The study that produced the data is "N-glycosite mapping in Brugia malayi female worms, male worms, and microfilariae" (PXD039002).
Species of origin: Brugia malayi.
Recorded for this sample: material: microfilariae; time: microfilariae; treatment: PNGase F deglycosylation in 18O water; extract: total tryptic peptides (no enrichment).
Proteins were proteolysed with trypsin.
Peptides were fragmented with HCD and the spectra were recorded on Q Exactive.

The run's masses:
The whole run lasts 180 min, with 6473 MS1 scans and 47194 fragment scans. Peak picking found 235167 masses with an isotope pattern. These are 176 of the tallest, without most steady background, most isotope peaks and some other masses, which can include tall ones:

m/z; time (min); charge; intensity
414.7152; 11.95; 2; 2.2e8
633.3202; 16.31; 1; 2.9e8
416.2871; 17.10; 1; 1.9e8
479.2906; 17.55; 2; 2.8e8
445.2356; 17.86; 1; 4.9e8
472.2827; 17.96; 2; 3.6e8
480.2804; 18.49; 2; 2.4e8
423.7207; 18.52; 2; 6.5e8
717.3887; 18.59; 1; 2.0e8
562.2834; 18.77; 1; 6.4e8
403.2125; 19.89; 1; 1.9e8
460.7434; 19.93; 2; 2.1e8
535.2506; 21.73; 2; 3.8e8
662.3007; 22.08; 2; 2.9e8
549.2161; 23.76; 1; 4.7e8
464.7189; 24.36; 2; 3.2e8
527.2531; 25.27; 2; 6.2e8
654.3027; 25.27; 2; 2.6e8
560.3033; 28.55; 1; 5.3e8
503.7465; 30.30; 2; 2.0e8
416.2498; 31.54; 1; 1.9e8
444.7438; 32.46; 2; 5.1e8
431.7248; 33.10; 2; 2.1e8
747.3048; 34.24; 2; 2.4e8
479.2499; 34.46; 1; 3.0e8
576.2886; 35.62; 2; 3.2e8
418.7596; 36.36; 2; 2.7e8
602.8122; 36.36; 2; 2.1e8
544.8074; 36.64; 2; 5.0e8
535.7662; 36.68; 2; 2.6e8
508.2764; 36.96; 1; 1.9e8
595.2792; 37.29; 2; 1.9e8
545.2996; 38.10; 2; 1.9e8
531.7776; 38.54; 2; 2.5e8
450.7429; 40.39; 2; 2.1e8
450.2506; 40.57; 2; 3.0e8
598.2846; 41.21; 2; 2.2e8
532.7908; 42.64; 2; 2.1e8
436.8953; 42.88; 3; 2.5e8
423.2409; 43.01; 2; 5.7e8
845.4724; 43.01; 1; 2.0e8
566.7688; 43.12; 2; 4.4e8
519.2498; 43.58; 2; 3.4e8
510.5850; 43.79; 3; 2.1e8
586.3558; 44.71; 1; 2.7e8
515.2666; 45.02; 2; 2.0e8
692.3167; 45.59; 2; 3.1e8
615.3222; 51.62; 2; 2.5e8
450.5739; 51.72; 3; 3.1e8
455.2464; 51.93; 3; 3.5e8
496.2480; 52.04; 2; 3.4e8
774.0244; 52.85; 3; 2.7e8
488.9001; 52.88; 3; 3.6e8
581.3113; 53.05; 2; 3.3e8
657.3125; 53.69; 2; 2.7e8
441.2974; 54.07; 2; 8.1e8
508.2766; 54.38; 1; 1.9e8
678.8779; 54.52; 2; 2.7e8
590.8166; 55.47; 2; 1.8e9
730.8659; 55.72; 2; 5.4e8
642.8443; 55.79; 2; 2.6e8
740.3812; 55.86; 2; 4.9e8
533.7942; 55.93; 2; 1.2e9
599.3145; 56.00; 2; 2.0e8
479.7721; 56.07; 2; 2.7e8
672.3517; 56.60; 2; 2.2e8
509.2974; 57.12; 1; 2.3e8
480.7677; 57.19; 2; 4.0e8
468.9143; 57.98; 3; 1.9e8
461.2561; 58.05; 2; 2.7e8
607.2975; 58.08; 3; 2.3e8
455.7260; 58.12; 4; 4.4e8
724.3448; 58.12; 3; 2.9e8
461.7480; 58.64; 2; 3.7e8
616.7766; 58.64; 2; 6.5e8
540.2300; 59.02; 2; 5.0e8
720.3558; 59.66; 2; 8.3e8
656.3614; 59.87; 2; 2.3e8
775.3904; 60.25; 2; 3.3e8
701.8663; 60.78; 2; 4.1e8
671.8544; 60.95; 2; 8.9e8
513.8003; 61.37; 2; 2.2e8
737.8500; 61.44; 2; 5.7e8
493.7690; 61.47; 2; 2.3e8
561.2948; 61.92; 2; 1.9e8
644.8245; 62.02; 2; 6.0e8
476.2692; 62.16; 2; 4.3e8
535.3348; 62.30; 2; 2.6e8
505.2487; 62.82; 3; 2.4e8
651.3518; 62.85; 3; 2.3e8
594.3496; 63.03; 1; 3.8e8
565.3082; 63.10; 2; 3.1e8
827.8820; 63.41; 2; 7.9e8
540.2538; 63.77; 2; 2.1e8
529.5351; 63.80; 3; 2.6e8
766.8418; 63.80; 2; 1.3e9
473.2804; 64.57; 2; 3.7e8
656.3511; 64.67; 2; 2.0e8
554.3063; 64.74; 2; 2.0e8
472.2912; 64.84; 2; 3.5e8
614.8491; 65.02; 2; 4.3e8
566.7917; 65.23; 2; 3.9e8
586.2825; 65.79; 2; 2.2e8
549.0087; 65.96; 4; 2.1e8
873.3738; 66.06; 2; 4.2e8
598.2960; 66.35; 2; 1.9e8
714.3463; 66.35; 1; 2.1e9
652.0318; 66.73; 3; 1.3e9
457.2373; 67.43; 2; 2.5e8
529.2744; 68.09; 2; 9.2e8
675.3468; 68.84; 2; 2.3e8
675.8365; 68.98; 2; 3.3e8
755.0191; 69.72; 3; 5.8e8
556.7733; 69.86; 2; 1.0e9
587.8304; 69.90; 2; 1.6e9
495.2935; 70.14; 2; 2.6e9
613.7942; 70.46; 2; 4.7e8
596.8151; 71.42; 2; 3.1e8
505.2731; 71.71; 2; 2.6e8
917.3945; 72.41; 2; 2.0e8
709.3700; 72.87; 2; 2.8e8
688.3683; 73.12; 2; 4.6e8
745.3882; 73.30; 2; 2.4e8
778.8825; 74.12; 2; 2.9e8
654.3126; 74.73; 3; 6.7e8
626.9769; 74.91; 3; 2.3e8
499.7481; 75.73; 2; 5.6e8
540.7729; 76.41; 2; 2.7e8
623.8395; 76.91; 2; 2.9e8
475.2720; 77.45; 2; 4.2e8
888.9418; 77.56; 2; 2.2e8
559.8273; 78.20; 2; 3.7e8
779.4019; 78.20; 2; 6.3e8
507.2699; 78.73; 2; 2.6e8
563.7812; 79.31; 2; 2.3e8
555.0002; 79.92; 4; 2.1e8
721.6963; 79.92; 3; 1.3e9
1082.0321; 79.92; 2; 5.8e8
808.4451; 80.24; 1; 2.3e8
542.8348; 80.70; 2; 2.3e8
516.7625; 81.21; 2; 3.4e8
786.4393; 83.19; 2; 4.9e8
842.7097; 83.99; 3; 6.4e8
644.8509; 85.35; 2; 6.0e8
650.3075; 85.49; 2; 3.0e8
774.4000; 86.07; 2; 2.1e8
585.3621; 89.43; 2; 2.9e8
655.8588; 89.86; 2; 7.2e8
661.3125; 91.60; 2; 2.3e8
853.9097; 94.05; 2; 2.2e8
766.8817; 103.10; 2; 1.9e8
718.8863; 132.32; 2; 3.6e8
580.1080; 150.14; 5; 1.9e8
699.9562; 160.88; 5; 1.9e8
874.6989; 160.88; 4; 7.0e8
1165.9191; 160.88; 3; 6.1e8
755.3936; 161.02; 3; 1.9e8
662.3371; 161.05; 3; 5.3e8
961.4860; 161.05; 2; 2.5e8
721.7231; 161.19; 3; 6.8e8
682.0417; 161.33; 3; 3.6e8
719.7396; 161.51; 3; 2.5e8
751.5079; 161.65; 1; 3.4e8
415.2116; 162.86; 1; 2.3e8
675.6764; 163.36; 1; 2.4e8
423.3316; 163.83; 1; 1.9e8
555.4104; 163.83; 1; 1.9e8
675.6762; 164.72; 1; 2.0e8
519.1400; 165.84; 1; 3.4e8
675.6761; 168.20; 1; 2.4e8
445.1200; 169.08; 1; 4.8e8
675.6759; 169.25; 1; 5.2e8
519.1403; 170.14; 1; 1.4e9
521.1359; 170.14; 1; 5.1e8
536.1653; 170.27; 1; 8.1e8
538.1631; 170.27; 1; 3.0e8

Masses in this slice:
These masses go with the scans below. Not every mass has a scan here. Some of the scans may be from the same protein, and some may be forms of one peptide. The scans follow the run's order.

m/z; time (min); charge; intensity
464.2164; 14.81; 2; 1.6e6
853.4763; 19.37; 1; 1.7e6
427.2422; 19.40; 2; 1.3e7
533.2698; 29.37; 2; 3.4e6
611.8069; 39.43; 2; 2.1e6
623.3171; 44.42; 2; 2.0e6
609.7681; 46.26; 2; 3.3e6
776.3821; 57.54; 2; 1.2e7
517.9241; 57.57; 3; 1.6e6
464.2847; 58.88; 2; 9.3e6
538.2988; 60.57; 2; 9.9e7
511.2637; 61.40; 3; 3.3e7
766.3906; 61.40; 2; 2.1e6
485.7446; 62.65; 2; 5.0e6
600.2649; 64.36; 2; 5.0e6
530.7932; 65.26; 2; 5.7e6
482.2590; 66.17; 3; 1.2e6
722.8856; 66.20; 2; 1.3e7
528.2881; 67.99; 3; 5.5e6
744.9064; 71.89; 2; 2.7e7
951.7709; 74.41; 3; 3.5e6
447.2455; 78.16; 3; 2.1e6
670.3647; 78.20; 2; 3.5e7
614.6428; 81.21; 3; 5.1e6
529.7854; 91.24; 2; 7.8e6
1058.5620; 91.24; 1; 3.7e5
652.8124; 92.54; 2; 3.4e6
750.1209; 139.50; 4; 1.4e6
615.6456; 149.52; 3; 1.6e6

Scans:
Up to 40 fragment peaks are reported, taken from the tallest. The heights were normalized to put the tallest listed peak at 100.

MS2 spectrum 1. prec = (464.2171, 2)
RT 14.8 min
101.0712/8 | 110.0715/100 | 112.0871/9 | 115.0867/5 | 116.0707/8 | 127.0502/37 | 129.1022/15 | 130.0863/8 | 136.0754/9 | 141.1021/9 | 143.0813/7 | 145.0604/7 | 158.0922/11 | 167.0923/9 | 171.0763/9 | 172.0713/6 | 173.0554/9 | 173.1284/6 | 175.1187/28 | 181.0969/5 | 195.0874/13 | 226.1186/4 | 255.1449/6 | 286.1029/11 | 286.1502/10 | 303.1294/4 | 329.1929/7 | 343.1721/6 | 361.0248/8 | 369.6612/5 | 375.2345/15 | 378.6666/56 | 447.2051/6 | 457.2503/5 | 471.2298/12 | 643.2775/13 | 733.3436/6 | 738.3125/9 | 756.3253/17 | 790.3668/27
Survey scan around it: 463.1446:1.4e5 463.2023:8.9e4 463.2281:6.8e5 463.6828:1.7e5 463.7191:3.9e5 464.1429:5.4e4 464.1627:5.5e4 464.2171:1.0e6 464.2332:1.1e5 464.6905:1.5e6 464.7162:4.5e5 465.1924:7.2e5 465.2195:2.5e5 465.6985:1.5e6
Putative IDs:
  HGNEDTVR [98%]
Peak assignments: 110.0715 imm H, 112.0871 imm R-NH3, 158.0922 y1-NH3, 167.0923 a2, 175.1187 y1, 195.0874 b2, 375.2345 y3, 733.3436 y6, 790.3668 y7

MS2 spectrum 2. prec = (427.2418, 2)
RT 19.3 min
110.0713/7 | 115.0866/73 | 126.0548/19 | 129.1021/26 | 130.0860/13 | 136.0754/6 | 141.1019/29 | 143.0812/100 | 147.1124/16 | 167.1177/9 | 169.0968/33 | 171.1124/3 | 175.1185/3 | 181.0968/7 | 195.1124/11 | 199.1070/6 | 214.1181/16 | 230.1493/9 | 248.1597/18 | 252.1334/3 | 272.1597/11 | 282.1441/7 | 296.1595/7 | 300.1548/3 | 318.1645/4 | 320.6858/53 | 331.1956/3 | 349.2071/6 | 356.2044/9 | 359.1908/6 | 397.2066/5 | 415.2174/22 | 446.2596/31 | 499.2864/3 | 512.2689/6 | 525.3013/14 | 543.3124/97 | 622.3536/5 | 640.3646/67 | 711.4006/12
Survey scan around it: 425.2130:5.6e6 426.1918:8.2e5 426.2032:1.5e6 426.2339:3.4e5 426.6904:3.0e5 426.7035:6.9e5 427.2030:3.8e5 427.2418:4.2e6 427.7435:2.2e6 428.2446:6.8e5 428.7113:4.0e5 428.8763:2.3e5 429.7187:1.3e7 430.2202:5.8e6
Putative IDs:
  AAAPPPTTK [99%]
Peak assignments: 115.0866 a2, 129.1021 y1-H2O, 130.0860 y1-NH3, 141.1019 int. AP-CO, 143.0812 b2, 147.1124 y1, 167.1177 int. PP-CO, 169.0968 int. AP, 171.1124 int. PT-CO, 181.0968 int. PT-H2O, 195.1124 int. PP, 199.1070 int. PT, 214.1181 b3, 230.1493 y2-H2O, 248.1597 y2, 272.1597 y5^2, 282.1441 int. PTT-H2O, 296.1595 int. PPT, 300.1548 int. PTT, 320.6858 y6^2, 331.1956 y3-H2O, 349.2071 y3, 356.2044 y7^2, 397.2066 int. PPTT, 446.2596 y4, 525.3013 y5-H2O, 543.3124 y5, 622.3536 y6-H2O, 640.3646 y6, 711.4006 y7

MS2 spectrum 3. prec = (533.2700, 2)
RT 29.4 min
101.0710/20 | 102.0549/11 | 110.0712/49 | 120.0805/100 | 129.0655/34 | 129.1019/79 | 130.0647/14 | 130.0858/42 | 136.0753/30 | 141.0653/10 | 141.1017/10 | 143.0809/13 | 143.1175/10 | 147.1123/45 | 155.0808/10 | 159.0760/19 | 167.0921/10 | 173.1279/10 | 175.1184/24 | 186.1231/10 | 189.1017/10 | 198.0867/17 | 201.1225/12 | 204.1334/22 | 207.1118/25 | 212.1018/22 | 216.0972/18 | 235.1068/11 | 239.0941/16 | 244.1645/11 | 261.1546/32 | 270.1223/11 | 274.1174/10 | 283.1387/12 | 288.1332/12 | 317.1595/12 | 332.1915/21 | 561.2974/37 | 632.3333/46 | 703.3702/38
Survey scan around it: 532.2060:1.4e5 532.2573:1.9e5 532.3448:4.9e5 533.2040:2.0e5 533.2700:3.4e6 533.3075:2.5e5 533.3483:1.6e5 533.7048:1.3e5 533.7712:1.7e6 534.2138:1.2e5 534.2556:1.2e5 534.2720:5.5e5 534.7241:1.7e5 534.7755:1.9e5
Putative IDs:
  AGSFAAGTAAGGK [99%]
Peak assignments: 101.0710 a2, 120.0805 imm F, 129.0655 b2, 129.1019 y1-H2O, 130.0858 y1-NH3, 141.0653 int. GT-H2O, 143.0809 int. AA, 147.1123 y1, 159.0760 int. GT, 186.1231 y2-H2O, 198.0867 b3-H2O, 204.1334 y2, 207.1118 int. SF-CO, 216.0972 b3, 235.1068 int. SF, 261.1546 y3, 332.1915 y4, 561.2974 y7, 632.3333 y8, 703.3702 y9

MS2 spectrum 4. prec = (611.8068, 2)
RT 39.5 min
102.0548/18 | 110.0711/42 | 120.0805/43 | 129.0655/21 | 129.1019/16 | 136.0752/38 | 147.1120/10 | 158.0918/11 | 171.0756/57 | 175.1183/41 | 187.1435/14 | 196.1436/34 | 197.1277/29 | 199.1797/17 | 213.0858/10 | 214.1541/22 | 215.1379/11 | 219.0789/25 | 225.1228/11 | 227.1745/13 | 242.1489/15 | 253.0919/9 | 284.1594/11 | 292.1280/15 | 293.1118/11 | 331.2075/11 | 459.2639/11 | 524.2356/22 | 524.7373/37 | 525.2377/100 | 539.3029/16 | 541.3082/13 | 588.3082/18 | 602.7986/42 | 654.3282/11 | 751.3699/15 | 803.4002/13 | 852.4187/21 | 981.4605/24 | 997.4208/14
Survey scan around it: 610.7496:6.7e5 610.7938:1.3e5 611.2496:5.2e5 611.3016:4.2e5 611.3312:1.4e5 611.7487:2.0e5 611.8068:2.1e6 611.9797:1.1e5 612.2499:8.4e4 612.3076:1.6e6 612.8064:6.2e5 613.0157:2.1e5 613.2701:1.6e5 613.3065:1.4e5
Putative IDs:
  QIETYEQGVR [99%]
Peak assignments: 102.0548 imm E, 136.0752 imm Y, 158.0918 y1-NH3, 175.1183 y1, 214.1541 a2, 225.1228 b2-NH3, 242.1489 b2, 331.2075 y3, 459.2639 y4, 588.3082 y5, 602.7986 p-H2O^2, 751.3699 y6, 852.4187 y7, 981.4605 y8

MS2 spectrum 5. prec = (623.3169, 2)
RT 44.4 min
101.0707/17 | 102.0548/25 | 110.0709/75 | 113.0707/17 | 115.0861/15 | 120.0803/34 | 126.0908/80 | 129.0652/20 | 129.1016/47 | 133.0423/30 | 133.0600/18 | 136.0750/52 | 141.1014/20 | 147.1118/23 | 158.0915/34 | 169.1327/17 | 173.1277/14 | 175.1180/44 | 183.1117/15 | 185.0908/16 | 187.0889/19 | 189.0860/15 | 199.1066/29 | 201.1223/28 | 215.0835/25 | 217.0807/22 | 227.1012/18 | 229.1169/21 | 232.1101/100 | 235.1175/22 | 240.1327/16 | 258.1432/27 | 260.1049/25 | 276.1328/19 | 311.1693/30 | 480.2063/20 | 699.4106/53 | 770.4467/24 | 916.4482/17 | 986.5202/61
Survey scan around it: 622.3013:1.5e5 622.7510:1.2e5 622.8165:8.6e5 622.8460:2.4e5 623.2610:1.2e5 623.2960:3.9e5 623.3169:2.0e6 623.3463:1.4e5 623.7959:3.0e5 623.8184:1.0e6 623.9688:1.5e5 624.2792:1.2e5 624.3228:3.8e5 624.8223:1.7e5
Putative IDs:
  C[Carbamidomethyl]VSEAPVSQLR [75%]
  something unlisted [25%]
Peak assignments: 101.0707 imm Q, 102.0548 imm E, 133.0423 a1, 158.0915 y1-NH3, 175.1180 y1, 232.1101 a2, 260.1049 b2, 699.4106 y6, 770.4467 y7, 986.5202 y9

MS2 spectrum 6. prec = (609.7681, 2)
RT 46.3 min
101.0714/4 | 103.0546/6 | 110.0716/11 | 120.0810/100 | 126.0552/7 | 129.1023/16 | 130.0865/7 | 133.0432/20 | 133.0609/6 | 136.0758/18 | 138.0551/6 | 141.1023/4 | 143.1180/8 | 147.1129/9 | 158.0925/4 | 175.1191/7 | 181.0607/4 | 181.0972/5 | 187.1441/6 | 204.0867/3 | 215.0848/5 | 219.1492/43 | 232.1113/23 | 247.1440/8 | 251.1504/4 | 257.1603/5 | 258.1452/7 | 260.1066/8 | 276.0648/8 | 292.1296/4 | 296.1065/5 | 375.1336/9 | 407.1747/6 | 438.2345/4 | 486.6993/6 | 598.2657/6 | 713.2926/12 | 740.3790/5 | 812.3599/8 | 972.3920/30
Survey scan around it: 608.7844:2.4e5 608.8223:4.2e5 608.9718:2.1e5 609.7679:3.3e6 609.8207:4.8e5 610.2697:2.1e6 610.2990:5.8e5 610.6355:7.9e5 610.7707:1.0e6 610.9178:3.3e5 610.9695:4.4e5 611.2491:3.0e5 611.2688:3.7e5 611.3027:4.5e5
Putative IDs:
  FVC[Carbamidomethyl]VDC[Carbamidomethyl]YQK [99%]
Peak assignments: 101.0714 imm Q, 120.0810 imm F, 129.1023 y1-H2O, 130.0865 y1-NH3, 133.0432 imm C(cam), 136.0758 imm Y, 147.1129 y1, 219.1492 a2, 232.1113 int. VC[Carbamidomethyl]-CO, 247.1440 b2, 257.1603 y2-H2O, 258.1452 y2-NH3, 260.1066 int. VC[Carbamidomethyl], 276.0648 int. DC[Carbamidomethyl], 292.1296 int. YQ, 375.1336 int. C[Carbamidomethyl]VD, 407.1747 b3, 438.2345 y3, 486.6993 y7^2, 598.2657 y4, 713.2926 y5, 812.3599 y6, 972.3920 y7

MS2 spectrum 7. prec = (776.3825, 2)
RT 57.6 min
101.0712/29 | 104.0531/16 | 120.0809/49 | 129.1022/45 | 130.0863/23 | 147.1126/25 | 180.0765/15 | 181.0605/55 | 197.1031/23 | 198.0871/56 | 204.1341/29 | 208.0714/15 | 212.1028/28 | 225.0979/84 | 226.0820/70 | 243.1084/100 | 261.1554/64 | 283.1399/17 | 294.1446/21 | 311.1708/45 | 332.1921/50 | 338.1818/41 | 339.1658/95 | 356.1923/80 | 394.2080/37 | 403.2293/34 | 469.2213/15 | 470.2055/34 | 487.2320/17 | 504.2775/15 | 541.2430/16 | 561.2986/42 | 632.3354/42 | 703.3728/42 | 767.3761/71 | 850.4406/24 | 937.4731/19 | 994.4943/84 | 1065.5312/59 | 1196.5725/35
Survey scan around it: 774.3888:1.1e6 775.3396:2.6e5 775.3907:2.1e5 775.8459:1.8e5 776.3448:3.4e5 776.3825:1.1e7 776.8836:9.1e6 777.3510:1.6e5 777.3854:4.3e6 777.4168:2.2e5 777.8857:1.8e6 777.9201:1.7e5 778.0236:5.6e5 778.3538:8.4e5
Against scan 3, the neutral mass is about 486.23 Da heavier. Recurring here: that scan's y1, y2, y3, y4, y7, y8 and y9.
Putative IDs:
  QNLMAGSFAAGTAAGGK [99%]
Peak assignments: 101.0712 a1, 104.0531 imm M, 120.0809 imm F, 129.1022 y1-H2O, 130.0863 y1-NH3, 147.1126 y1, 204.1341 y2, 225.0979 b2-H2O, 226.0820 b2-NH3, 243.1084 b2, 261.1554 y3, 332.1921 y4, 338.1818 b3-H2O, 339.1658 b3-NH3, 356.1923 b3, 403.2293 y5, 469.2213 b4-H2O, 470.2055 b4-NH3, 487.2320 b4, 504.2775 y6, 541.2430 b5-NH3, 561.2986 y7, 632.3354 y8, 703.3728 y9, 767.3761 p-H2O^2, 850.4406 y10, 937.4731 y11, 994.4943 y12, 1065.5312 y13, 1196.5725 y14

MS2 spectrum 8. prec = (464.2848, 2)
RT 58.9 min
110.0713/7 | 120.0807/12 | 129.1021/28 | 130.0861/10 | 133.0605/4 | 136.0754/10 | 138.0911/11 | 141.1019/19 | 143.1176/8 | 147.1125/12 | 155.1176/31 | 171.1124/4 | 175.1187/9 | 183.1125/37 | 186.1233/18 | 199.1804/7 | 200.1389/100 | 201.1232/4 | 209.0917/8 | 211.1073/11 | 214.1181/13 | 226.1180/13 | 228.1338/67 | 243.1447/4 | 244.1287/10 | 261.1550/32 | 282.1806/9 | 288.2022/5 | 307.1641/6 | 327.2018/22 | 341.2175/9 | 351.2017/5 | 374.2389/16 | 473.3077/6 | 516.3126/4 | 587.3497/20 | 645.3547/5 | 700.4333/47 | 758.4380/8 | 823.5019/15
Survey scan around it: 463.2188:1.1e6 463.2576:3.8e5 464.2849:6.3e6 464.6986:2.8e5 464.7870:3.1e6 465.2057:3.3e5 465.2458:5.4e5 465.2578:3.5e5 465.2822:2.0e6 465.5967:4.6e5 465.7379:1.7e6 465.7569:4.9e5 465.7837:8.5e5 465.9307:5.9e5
Putative IDs:
  NLLNVINK [99%]
Peak assignments: 129.1021 y1-H2O, 130.0861 y1-NH3, 147.1125 y1, 186.1233 int. NV-CO, 200.1389 a2, 211.1073 b2-NH3, 214.1181 int. NV, 228.1338 b2, 243.1447 y2-H2O, 244.1287 y2-NH3, 261.1550 y2, 327.2018 int. LNV, 341.2175 b3, 374.2389 y3, 473.3077 y4, 587.3497 y5, 700.4333 y6

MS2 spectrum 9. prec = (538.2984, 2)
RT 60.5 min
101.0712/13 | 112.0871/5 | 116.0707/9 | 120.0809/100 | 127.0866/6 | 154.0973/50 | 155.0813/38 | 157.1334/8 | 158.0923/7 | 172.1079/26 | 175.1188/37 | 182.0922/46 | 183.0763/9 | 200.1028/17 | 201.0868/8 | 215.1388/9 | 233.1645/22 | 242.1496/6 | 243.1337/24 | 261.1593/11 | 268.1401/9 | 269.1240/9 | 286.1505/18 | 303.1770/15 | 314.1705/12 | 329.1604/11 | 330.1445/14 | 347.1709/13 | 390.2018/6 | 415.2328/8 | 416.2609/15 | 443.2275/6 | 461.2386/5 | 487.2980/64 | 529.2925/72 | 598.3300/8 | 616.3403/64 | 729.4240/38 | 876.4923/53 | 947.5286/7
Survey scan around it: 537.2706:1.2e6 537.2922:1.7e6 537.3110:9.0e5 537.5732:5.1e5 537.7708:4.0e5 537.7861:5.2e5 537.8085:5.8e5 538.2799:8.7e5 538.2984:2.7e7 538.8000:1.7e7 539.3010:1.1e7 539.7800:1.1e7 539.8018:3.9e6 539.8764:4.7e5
Putative IDs:
  QAFLEAIQR [99%]
Peak assignments: 101.0712 a1, 112.0871 imm R-NH3, 120.0809 imm F, 158.0923 y1-NH3, 172.1079 a2, 175.1188 y1, 182.0922 b2-H2O, 183.0763 b2-NH3, 200.1028 b2, 201.0868 int. EA, 215.1388 int. LE-CO, 233.1645 int. FL-CO, 242.1496 int. IQ, 243.1337 int. LE, 261.1593 int. FL, 286.1505 y2-NH3, 303.1770 y2, 314.1705 int. LEA, 329.1604 b3-H2O, 330.1445 b3-NH3, 347.1709 b3, 390.2018 int. FLE, 416.2609 y3, 443.2275 b4-NH3, 461.2386 int. AFLE, 487.2980 y4, 529.2925 p-H2O^2, 598.3300 y5-H2O, 616.3403 y5, 729.4240 y6, 876.4923 y7, 947.5286 y8

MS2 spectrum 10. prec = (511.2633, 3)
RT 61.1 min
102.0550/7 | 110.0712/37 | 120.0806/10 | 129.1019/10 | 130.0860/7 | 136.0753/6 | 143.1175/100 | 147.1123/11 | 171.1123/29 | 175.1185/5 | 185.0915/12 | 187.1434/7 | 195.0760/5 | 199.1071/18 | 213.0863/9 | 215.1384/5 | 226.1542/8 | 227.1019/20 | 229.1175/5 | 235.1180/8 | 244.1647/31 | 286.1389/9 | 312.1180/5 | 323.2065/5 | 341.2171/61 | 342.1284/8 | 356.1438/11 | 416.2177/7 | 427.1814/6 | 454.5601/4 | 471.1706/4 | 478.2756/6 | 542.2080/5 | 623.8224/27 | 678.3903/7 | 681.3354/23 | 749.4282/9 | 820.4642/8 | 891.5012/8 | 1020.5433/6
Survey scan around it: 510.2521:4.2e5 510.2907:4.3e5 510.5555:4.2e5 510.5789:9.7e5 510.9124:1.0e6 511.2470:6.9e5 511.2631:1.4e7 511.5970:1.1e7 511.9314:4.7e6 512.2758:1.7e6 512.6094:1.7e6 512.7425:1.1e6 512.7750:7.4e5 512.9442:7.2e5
Putative IDs:
  GLDPEEAAASIHPPK [99%]
Peak assignments: 102.0550 imm E, 110.0712 imm H, 129.1019 y1-H2O, 130.0860 y1-NH3, 143.1175 a2, 147.1123 y1, 171.1123 b2, 185.0915 int. DP-CO, 199.1071 int. PE-CO, 213.0863 int. DP, 226.1542 y2-H2O, 227.1019 int. PE, 229.1175 int. LD, 235.1180 int. HP, 244.1647 y2, 286.1389 b3, 323.2065 y3-H2O, 341.2171 y3, 342.1284 int. DPE, 356.1438 int. PEE, 416.2177 y12^3, 427.1814 int. PEEA, 454.5601 y13^3, 471.1706 int. DPEE, 478.2756 y4, 623.8224 y12^2, 678.3903 y6, 681.3354 y13^2, 749.4282 y7, 820.4642 y8, 891.5012 y9, 1020.5433 y10

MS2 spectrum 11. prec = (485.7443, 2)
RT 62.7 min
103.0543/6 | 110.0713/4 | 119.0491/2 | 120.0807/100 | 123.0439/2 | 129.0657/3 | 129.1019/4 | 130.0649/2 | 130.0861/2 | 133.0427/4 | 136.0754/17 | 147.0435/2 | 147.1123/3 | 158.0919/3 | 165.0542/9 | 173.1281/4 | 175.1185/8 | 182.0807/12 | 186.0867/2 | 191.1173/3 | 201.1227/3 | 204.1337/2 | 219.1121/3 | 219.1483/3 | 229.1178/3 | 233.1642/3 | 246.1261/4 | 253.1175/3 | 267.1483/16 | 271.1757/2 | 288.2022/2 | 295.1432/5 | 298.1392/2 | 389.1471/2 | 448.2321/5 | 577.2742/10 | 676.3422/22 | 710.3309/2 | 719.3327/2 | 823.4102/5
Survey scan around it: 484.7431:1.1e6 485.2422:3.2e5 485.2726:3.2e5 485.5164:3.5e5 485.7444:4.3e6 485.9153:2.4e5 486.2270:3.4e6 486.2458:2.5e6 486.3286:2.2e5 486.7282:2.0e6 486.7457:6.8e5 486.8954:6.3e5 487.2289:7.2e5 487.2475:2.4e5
Putative IDs:
  FFVEC[Carbamidomethyl]IR [99%]
Peak assignments: 120.0807 imm F, 133.0427 imm C(cam), 158.0919 y1-NH3, 175.1185 y1, 201.1227 int. VE-CO, 229.1178 int. VE, 267.1483 a2, 271.1757 y2-NH3, 288.2022 y2, 295.1432 b2, 389.1471 int. VEC[Carbamidomethyl], 448.2321 y3, 577.2742 y4, 676.3422 y5, 823.4102 y6

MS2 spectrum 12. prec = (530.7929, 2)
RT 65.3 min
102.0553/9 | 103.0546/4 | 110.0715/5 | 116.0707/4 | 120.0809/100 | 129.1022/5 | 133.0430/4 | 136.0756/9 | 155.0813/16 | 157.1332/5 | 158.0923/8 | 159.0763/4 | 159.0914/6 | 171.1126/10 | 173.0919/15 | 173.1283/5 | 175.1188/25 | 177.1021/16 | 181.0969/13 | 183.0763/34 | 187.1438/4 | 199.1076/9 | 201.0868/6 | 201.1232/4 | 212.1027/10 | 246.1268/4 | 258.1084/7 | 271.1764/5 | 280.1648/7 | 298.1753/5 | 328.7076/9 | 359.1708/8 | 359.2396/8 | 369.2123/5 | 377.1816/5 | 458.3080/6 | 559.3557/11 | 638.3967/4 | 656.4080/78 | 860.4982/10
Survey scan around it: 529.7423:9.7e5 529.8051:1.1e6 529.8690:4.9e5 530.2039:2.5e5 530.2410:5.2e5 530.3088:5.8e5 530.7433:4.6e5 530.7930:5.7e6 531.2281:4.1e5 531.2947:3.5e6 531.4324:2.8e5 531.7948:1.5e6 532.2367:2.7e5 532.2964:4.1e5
Putative IDs:
  EAGFPTVALR [99%]
Peak assignments: 102.0553 a1, 120.0809 imm F, 158.0923 y1-NH3, 171.1126 int. VA, 173.0919 a2, 173.1283 int. TV-CO, 175.1188 y1, 181.0969 int. PT-H2O, 183.0763 b2-H2O, 199.1076 int. PT, 201.0868 b2, 201.1232 int. TV, 258.1084 b3, 271.1764 y2-NH3, 280.1648 int. PTV-H2O, 298.1753 int. PTV, 328.7076 y6^2, 359.2396 y3, 369.2123 int. PTVA, 458.3080 y4, 559.3557 y5, 638.3967 y6-H2O, 656.4080 y6, 860.4982 y8

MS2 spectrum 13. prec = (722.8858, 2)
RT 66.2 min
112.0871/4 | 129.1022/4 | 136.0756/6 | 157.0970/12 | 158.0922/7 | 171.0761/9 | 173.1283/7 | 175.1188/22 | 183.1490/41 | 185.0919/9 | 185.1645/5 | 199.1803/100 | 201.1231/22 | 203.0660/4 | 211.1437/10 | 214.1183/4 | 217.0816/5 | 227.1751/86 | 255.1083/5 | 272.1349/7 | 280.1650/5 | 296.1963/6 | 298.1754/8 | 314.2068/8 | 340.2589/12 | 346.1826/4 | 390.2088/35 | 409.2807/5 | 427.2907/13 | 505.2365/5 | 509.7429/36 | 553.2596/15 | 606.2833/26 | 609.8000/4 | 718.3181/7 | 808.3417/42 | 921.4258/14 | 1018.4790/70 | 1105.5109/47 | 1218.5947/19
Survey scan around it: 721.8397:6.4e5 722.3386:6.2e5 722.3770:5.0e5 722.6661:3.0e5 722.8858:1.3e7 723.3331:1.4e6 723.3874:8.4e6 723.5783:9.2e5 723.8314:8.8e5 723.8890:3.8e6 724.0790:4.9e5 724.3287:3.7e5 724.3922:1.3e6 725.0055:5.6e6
Putative IDs:
  LLISPISDTDTNR [99%]
Peak assignments: 112.0871 imm R-NH3, 157.0970 int. SP-CO, 158.0922 y1-NH3, 173.1283 int. IS-CO, 175.1188 y1, 183.1490 int. PI-CO, 185.0919 int. SP, 199.1803 a2, 201.1231 int. IS, 203.0660 int. SD, 211.1437 int. PI, 217.0816 int. DT, 227.1751 b2, 272.1349 y2-NH3, 280.1650 int. ISP-H2O, 296.1963 int. LIS-H2O, 298.1754 int. ISP, 314.2068 int. LIS, 340.2589 b3, 390.2088 y3, 409.2807 b4-H2O, 427.2907 b4, 505.2365 y4, 509.7429 y9^2, 553.2596 y10^2, 606.2833 y5, 609.8000 y11^2, 808.3417 y7, 921.4258 y8, 1018.4790 y9, 1105.5109 y10, 1218.5947 y11

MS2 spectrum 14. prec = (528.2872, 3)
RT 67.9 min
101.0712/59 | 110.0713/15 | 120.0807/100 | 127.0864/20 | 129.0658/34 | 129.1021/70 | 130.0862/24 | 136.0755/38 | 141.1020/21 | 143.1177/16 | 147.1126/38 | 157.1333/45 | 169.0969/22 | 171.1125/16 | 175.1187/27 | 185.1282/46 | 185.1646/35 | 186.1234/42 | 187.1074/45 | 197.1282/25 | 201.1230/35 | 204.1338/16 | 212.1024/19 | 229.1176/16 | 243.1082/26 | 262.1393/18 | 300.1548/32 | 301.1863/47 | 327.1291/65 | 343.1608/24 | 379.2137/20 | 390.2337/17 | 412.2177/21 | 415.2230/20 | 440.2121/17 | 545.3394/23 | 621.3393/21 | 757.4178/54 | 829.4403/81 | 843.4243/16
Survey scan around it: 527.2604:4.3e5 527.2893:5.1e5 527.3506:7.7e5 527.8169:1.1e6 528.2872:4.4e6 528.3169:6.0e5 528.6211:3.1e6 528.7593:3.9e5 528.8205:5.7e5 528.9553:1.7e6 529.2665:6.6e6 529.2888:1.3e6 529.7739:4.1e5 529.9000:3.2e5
Putative IDs:
  GANVADLLPNDIKDK [99%]
Peak assignments: 101.0712 a2, 129.0658 b2, 129.1021 y1-H2O, 130.0862 y1-NH3, 147.1126 y1, 187.1074 y3-NH3^2, 243.1082 b3, 262.1393 y2, 300.1548 int. ADL, 327.1291 int. PND, 343.1608 int. NDI, 390.2337 y3, 415.2230 y7^2, 440.2121 int. LPND, 621.3393 y11^2, 829.4403 y7

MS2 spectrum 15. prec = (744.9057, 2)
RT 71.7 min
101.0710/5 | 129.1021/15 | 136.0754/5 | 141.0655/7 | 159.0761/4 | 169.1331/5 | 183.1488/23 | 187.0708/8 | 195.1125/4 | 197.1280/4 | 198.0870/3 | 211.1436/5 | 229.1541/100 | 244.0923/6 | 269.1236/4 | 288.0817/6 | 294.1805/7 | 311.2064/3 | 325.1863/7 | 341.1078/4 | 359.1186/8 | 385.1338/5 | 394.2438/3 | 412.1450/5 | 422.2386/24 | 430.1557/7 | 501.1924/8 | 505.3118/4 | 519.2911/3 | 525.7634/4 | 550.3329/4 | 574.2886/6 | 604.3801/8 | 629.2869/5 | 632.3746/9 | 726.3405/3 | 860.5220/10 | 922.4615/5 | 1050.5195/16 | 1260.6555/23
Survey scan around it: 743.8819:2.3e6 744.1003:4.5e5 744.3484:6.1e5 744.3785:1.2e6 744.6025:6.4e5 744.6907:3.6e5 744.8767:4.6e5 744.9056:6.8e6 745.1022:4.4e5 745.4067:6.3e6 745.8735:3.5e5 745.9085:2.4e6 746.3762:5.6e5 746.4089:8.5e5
Putative IDs:
  ADGDAAKPPVQPIPL [99%]
Peak assignments: 101.0710 imm Q, 159.0761 a2, 169.1331 int. PV-CO, 187.0708 b2, 195.1125 int. PP, 197.1280 int. PV, 211.1436 y2-H2O, 229.1541 y2, 244.0923 b3, 288.0817 int. DGD, 294.1805 int. PPV, 325.1863 int. PVQ, 341.1078 b4-H2O, 359.1186 b4, 394.2438 int. AKPP, 412.1450 b5-H2O, 422.2386 int. PPVQ, 430.1557 b5, 501.1924 b6, 519.2911 int. PPVQP, 525.7634 b11^2, 574.2886 b12^2, 629.2869 b7, 632.3746 int. PPVQPI, 726.3405 b8, 860.5220 y8, 922.4615 b10, 1050.5195 b11, 1260.6555 b13

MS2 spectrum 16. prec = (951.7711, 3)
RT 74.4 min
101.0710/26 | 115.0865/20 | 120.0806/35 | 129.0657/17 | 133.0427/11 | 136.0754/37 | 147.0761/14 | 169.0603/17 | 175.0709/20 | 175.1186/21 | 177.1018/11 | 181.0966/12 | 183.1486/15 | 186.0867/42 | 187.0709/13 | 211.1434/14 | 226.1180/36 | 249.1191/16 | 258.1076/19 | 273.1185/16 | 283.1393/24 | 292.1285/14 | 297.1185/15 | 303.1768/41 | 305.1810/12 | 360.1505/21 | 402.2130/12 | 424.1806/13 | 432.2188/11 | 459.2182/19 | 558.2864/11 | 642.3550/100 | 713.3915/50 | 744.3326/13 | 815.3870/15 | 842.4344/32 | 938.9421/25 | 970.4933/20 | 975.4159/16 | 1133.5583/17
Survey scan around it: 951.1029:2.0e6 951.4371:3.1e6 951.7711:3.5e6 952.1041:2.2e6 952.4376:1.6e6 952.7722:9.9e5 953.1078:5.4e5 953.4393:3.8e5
Putative IDs:
  SSGQVVDAAC[Carbamidomethyl]PQGFEGQYQEAPLEQR picked at isotope +2 [99%]
Peak assignments: 101.0710 imm Q, 120.0806 imm F, 133.0427 imm C(cam), 136.0754 imm Y, 147.0761 a2, 175.0709 b2, 175.1186 y1, 183.1486 int. PL-CO, 186.0867 int. GQ, 187.0709 int. DA, 211.1434 int. PL, 226.1180 int. PQ, 258.1076 int. QE, 273.1185 int. SGQ, 283.1393 int. PQG, 292.1285 int. QY, 303.1768 y2, 360.1505 b4, 432.2188 y3, 459.2182 b5, 558.2864 b6, 642.3550 y5, 713.3915 y6, 815.3870 b9, 842.4344 y7, 938.9421 y16^2, 970.4933 y8, 975.4159 b10, 1133.5583 y9

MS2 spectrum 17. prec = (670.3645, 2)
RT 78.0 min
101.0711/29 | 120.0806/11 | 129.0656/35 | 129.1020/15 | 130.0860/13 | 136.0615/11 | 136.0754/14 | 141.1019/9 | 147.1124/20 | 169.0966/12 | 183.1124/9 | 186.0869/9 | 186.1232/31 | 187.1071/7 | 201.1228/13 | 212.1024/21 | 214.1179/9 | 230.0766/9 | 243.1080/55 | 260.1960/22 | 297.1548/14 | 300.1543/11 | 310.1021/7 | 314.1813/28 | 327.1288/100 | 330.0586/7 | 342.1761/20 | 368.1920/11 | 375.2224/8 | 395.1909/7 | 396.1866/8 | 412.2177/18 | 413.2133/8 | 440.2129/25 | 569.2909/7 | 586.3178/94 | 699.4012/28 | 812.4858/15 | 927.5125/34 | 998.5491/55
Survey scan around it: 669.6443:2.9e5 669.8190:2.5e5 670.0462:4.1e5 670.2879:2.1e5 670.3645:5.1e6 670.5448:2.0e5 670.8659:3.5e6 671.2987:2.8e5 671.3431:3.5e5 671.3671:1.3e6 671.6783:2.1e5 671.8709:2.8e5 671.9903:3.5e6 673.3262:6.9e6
Against scan 14, this peptide measures about 243.13 Da lighter. Recurring here: that scan's b2, b3 and y1. Shifted by that mass: that scan's y7 to 586.3178 (y5 here).
Putative IDs:
  GANVADLLPNDIK [99%]
Peak assignments: 101.0711 a2, 129.0656 b2, 129.1020 y1-H2O, 130.0860 y1-NH3, 147.1124 y1, 186.0869 int. AN, 186.1232 int. NV-CO, 212.1024 int. PN, 214.1179 int. NV, 230.0766 int. ND, 243.1080 b3, 260.1960 y2, 300.1543 int. ADL, 314.1813 a4, 327.1288 int. PND, 342.1761 b4, 375.2224 y3, 396.1866 b5-NH3, 413.2133 b5, 440.2129 int. LPND, 569.2909 y5-NH3, 586.3178 y5, 699.4012 y6, 812.4858 y7, 927.5125 y8, 998.5491 y9

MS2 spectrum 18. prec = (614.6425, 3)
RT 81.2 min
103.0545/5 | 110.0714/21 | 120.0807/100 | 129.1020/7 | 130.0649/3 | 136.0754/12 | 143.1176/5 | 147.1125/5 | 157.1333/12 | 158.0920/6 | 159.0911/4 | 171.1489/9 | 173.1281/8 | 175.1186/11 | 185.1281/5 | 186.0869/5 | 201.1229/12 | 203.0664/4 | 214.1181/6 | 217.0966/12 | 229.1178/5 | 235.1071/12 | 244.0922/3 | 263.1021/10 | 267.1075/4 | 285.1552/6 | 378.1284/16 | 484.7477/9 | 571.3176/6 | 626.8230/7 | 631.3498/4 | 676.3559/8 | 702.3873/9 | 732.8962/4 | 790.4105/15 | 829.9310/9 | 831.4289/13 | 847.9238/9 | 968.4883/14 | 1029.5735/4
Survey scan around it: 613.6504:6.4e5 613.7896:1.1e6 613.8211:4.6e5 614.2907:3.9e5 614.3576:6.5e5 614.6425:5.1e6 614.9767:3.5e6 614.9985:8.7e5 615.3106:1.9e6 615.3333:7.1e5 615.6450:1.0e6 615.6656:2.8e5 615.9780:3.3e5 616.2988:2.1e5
Putative IDs:
  FDDLVNAVHEATNAGIR [99%]
Peak assignments: 110.0714 imm H, 120.0807 imm F, 158.0920 y1-NH3, 175.1186 y1, 186.0869 int. NA, 201.1229 int. DL-CO, 214.1181 int. VN, 229.1178 int. DL, 235.1071 a2, 263.1021 b2, 267.1075 int. HE, 285.1552 int. VNA, 378.1284 b3, 484.7477 y9^2, 626.8230 y12^2, 631.3498 y6, 676.3559 y13^2, 702.3873 y7, 732.8962 y14^2, 790.4105 y15^2, 831.4289 y8, 847.9238 y16^2, 968.4883 y9

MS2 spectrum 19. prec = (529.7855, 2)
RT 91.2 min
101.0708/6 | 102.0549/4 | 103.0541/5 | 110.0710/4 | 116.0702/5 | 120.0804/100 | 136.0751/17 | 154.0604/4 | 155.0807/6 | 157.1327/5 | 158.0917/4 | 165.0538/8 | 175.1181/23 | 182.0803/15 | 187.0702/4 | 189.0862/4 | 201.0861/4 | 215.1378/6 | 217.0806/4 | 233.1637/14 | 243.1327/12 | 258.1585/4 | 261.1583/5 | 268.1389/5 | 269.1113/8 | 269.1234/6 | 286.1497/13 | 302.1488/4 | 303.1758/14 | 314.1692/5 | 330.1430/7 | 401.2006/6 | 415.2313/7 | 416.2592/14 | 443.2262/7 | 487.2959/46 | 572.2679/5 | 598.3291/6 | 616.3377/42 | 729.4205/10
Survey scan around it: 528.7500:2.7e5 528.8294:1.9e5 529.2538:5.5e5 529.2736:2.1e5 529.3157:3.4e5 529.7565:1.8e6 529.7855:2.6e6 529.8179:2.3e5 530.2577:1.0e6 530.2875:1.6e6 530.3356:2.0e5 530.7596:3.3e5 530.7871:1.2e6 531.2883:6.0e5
Against scan 9, this peptide measures about 17.03 Da lighter. Shared peaks include that scan's y1, y2, y3, y4, y5 and y6. Moved by the same mass: scan 9's b3 to 330.1430.
Putative IDs:
  [Gln->pyro-Glu]-QAFLEAIQR [99%]
Peak assignments: 101.0708 imm Q, 102.0549 imm E, 120.0804 imm F, 155.0807 a2, 158.0917 y1-NH3, 175.1181 y1, 201.0861 int. EA, 215.1378 int. LE-CO, 233.1637 int. FL-CO, 243.1327 int. LE, 261.1583 int. FL, 286.1497 y2-NH3, 302.1488 a3, 303.1758 y2, 314.1692 int. LEA, 330.1430 b3, 415.2313 a4, 416.2592 y3, 443.2262 b4, 487.2959 y4, 572.2679 b5, 598.3291 y5-H2O, 616.3377 y5, 729.4205 y6

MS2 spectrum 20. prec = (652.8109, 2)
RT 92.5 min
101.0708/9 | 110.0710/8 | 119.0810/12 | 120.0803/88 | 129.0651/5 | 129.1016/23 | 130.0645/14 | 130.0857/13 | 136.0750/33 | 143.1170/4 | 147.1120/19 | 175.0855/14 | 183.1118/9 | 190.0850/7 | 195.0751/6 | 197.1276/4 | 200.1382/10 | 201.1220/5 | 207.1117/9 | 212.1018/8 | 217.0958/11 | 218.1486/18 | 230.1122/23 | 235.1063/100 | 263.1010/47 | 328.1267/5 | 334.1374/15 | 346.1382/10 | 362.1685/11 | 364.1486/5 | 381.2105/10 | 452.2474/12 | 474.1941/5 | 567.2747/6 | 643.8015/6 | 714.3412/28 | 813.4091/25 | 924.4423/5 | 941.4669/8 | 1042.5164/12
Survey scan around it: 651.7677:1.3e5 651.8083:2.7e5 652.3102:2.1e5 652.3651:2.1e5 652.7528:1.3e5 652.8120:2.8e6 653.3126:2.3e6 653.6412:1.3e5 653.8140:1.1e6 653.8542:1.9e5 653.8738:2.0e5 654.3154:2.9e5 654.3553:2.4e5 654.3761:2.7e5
Putative IDs:
  DFTQVFDAYAK [99%]
Peak assignments: 101.0708 imm Q, 120.0803 imm F, 129.1016 y1-H2O, 130.0857 y1-NH3, 136.0750 imm Y, 147.1120 y1, 200.1382 y2-H2O, 201.1220 y2-NH3, 212.1018 int. TQ-H2O, 218.1486 y2, 230.1122 int. TQ, 235.1063 a2, 263.1010 b2, 334.1374 int. FDA, 346.1382 b3-H2O, 362.1685 int. VFD, 364.1486 b3, 381.2105 y3, 452.2474 y4, 474.1941 b4-H2O, 567.2747 y5, 643.8015 p-H2O^2, 714.3412 y6, 813.4091 y7, 924.4423 y8-NH3, 941.4669 y8, 1042.5164 y9

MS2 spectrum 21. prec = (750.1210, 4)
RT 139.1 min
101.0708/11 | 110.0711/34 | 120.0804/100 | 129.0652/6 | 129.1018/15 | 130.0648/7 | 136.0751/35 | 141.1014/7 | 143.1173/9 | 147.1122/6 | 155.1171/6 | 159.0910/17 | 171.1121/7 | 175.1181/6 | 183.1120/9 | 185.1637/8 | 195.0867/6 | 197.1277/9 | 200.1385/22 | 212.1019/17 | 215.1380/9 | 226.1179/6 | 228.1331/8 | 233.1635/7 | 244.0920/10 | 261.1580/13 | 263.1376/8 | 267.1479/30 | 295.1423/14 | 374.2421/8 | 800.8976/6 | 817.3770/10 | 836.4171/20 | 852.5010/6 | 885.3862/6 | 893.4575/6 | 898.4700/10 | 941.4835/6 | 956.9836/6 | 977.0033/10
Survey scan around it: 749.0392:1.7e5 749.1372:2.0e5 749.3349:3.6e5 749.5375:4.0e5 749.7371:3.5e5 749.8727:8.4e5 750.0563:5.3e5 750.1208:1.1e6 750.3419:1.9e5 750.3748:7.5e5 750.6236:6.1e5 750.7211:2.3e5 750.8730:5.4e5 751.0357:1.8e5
Putative IDs:
  NIDQLDDAAQQLAVLVNDDKPYSEHGK picked at isotope +1 [90%]
Peak assignments: 101.0708 imm Q, 110.0711 imm H, 129.1018 y1-H2O, 136.0751 imm Y, 147.1122 y1, 200.1385 a2, 228.1331 b2, 800.8976 y14^2, 817.3770 y7, 836.4171 y15^2, 885.3862 b8, 956.9836 y17^2

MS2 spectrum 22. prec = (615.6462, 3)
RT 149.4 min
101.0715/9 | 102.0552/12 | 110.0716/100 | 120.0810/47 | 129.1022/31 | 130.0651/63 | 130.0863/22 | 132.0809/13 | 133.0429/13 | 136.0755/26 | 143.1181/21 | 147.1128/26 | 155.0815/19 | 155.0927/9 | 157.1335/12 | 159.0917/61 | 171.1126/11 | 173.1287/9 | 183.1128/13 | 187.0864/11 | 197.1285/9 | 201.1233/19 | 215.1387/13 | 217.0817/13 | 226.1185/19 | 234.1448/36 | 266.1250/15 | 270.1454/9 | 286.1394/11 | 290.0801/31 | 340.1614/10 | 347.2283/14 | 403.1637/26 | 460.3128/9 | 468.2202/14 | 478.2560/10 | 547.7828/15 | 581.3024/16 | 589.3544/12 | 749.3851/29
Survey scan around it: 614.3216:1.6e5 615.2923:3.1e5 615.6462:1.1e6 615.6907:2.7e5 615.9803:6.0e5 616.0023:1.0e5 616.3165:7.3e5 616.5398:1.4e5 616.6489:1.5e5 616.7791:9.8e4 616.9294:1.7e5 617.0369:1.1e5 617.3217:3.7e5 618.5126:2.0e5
Putative IDs:
  TTHQLWTDLC[Carbamidomethyl]ELISK [99%]
Peak assignments: 101.0715 imm Q, 102.0552 imm E, 110.0716 imm H, 129.1022 y1-H2O, 130.0863 y1-NH3, 133.0429 imm C(cam), 147.1128 y1, 159.0917 imm W, 173.1287 int. IS-CO, 183.1128 int. IS-H2O, 201.1233 int. IS, 217.0817 int. TD, 234.1448 y2, 266.1250 int. HQ, 290.0801 int. C[Carbamidomethyl]E, 340.1614 b3, 347.2283 y3, 403.1637 int. WTD, 460.3128 y4, 468.2202 b4, 581.3024 b5, 589.3544 y5, 749.3851 y6

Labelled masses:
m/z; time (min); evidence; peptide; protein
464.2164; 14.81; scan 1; HGNEDTVR; bma-syf-1
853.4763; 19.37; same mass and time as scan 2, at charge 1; AAAPPPTTK; bma-tnt-2.1
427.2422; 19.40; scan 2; AAAPPPTTK; bma-tnt-2.1
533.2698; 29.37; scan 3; AGSFAAGTAAGGK; bma-tnt-2.1
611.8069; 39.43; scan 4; QIETYEQGVR; bma-syf-1
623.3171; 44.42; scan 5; C[Carbamidomethyl]VSEAPVSQLR (uncertain); bma-igcm-3, if the peptide is right
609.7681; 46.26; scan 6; FVC[Carbamidomethyl]VDC[Carbamidomethyl]YQK; bma-igcm-3
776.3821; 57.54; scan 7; QNLMAGSFAAGTAAGGK; bma-tnt-2.1
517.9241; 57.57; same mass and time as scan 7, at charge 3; QNLMAGSFAAGTAAGGK; bma-tnt-2.1
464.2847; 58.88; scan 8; NLLNVINK; bma-map-2
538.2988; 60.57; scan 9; QAFLEAIQR; bma-tnt-2.1
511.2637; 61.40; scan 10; GLDPEEAAASIHPPK; bma-tnt-2.1
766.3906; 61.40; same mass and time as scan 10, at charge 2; GLDPEEAAASIHPPK; bma-tnt-2.1
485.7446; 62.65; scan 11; FFVEC[Carbamidomethyl]IR; bma-igcm-3
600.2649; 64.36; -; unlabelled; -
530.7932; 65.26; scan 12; EAGFPTVALR; bma-igcm-3
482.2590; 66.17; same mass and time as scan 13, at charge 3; LLISPISDTDTNR; bma-igcm-3
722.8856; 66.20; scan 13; LLISPISDTDTNR; bma-igcm-3
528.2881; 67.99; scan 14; GANVADLLPNDIKDK; bma-tnt-2.1
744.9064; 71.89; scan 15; ADGDAAKPPVQPIPL; bma-tnt-2.1
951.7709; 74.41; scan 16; SSGQVVDAAC[Carbamidomethyl]PQGFEGQYQEAPLEQR picked at isotope +2; bma-igcm-3
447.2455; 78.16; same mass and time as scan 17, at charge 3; GANVADLLPNDIK; bma-tnt-2.1
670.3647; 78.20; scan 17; GANVADLLPNDIK; bma-tnt-2.1
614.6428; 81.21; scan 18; FDDLVNAVHEATNAGIR; bma-map-2
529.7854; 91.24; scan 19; [Gln->pyro-Glu]-QAFLEAIQR; bma-tnt-2.1
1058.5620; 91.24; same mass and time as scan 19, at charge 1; [Gln->pyro-Glu]-QAFLEAIQR; bma-tnt-2.1
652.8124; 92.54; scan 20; DFTQVFDAYAK; bma-syf-1
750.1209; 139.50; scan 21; NIDQLDDAAQQLAVLVNDDKPYSEHGK picked at isotope +1; bma-syf-1
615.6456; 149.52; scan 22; TTHQLWTDLC[Carbamidomethyl]ELISK; bma-syf-1

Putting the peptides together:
- Scans 1, 4, 20, 21 and 22: 5 peptides of Bm13935 (bma-syf-1, A0A0K0IZK5). These scans cover residues 199-240, 301-311, 386-395 and 726-733 of its 864 residues.
- Scans 2, 3, 7, 9, 10, 14, 15, 17 and 19: 8 peptides of Bm4284, isoform b (bma-tnt-2.1, A0A0H5S7W2). These scans cover residues 164-180, 212-220, 222-236, 284-298, 369-383 and 434-442 of its 448 residues.
- Scans 6, 11, 12, 13 and 16: 5 peptides of BMA-IGCM-3, isoform a (bma-igcm-3, A0A0J9XZC7). These scans cover residues 97-105, 123-132, 191-197, 329-354 and 484-496 of its 623 residues. Scan 5 may belong here too.
- Scans 8 and 18: 2 peptides of Methionine aminopeptidase 2 (bma-map-2, A0A0H5SJL5). These scans cover residues 231-247 and 361-368 of its 438 residues.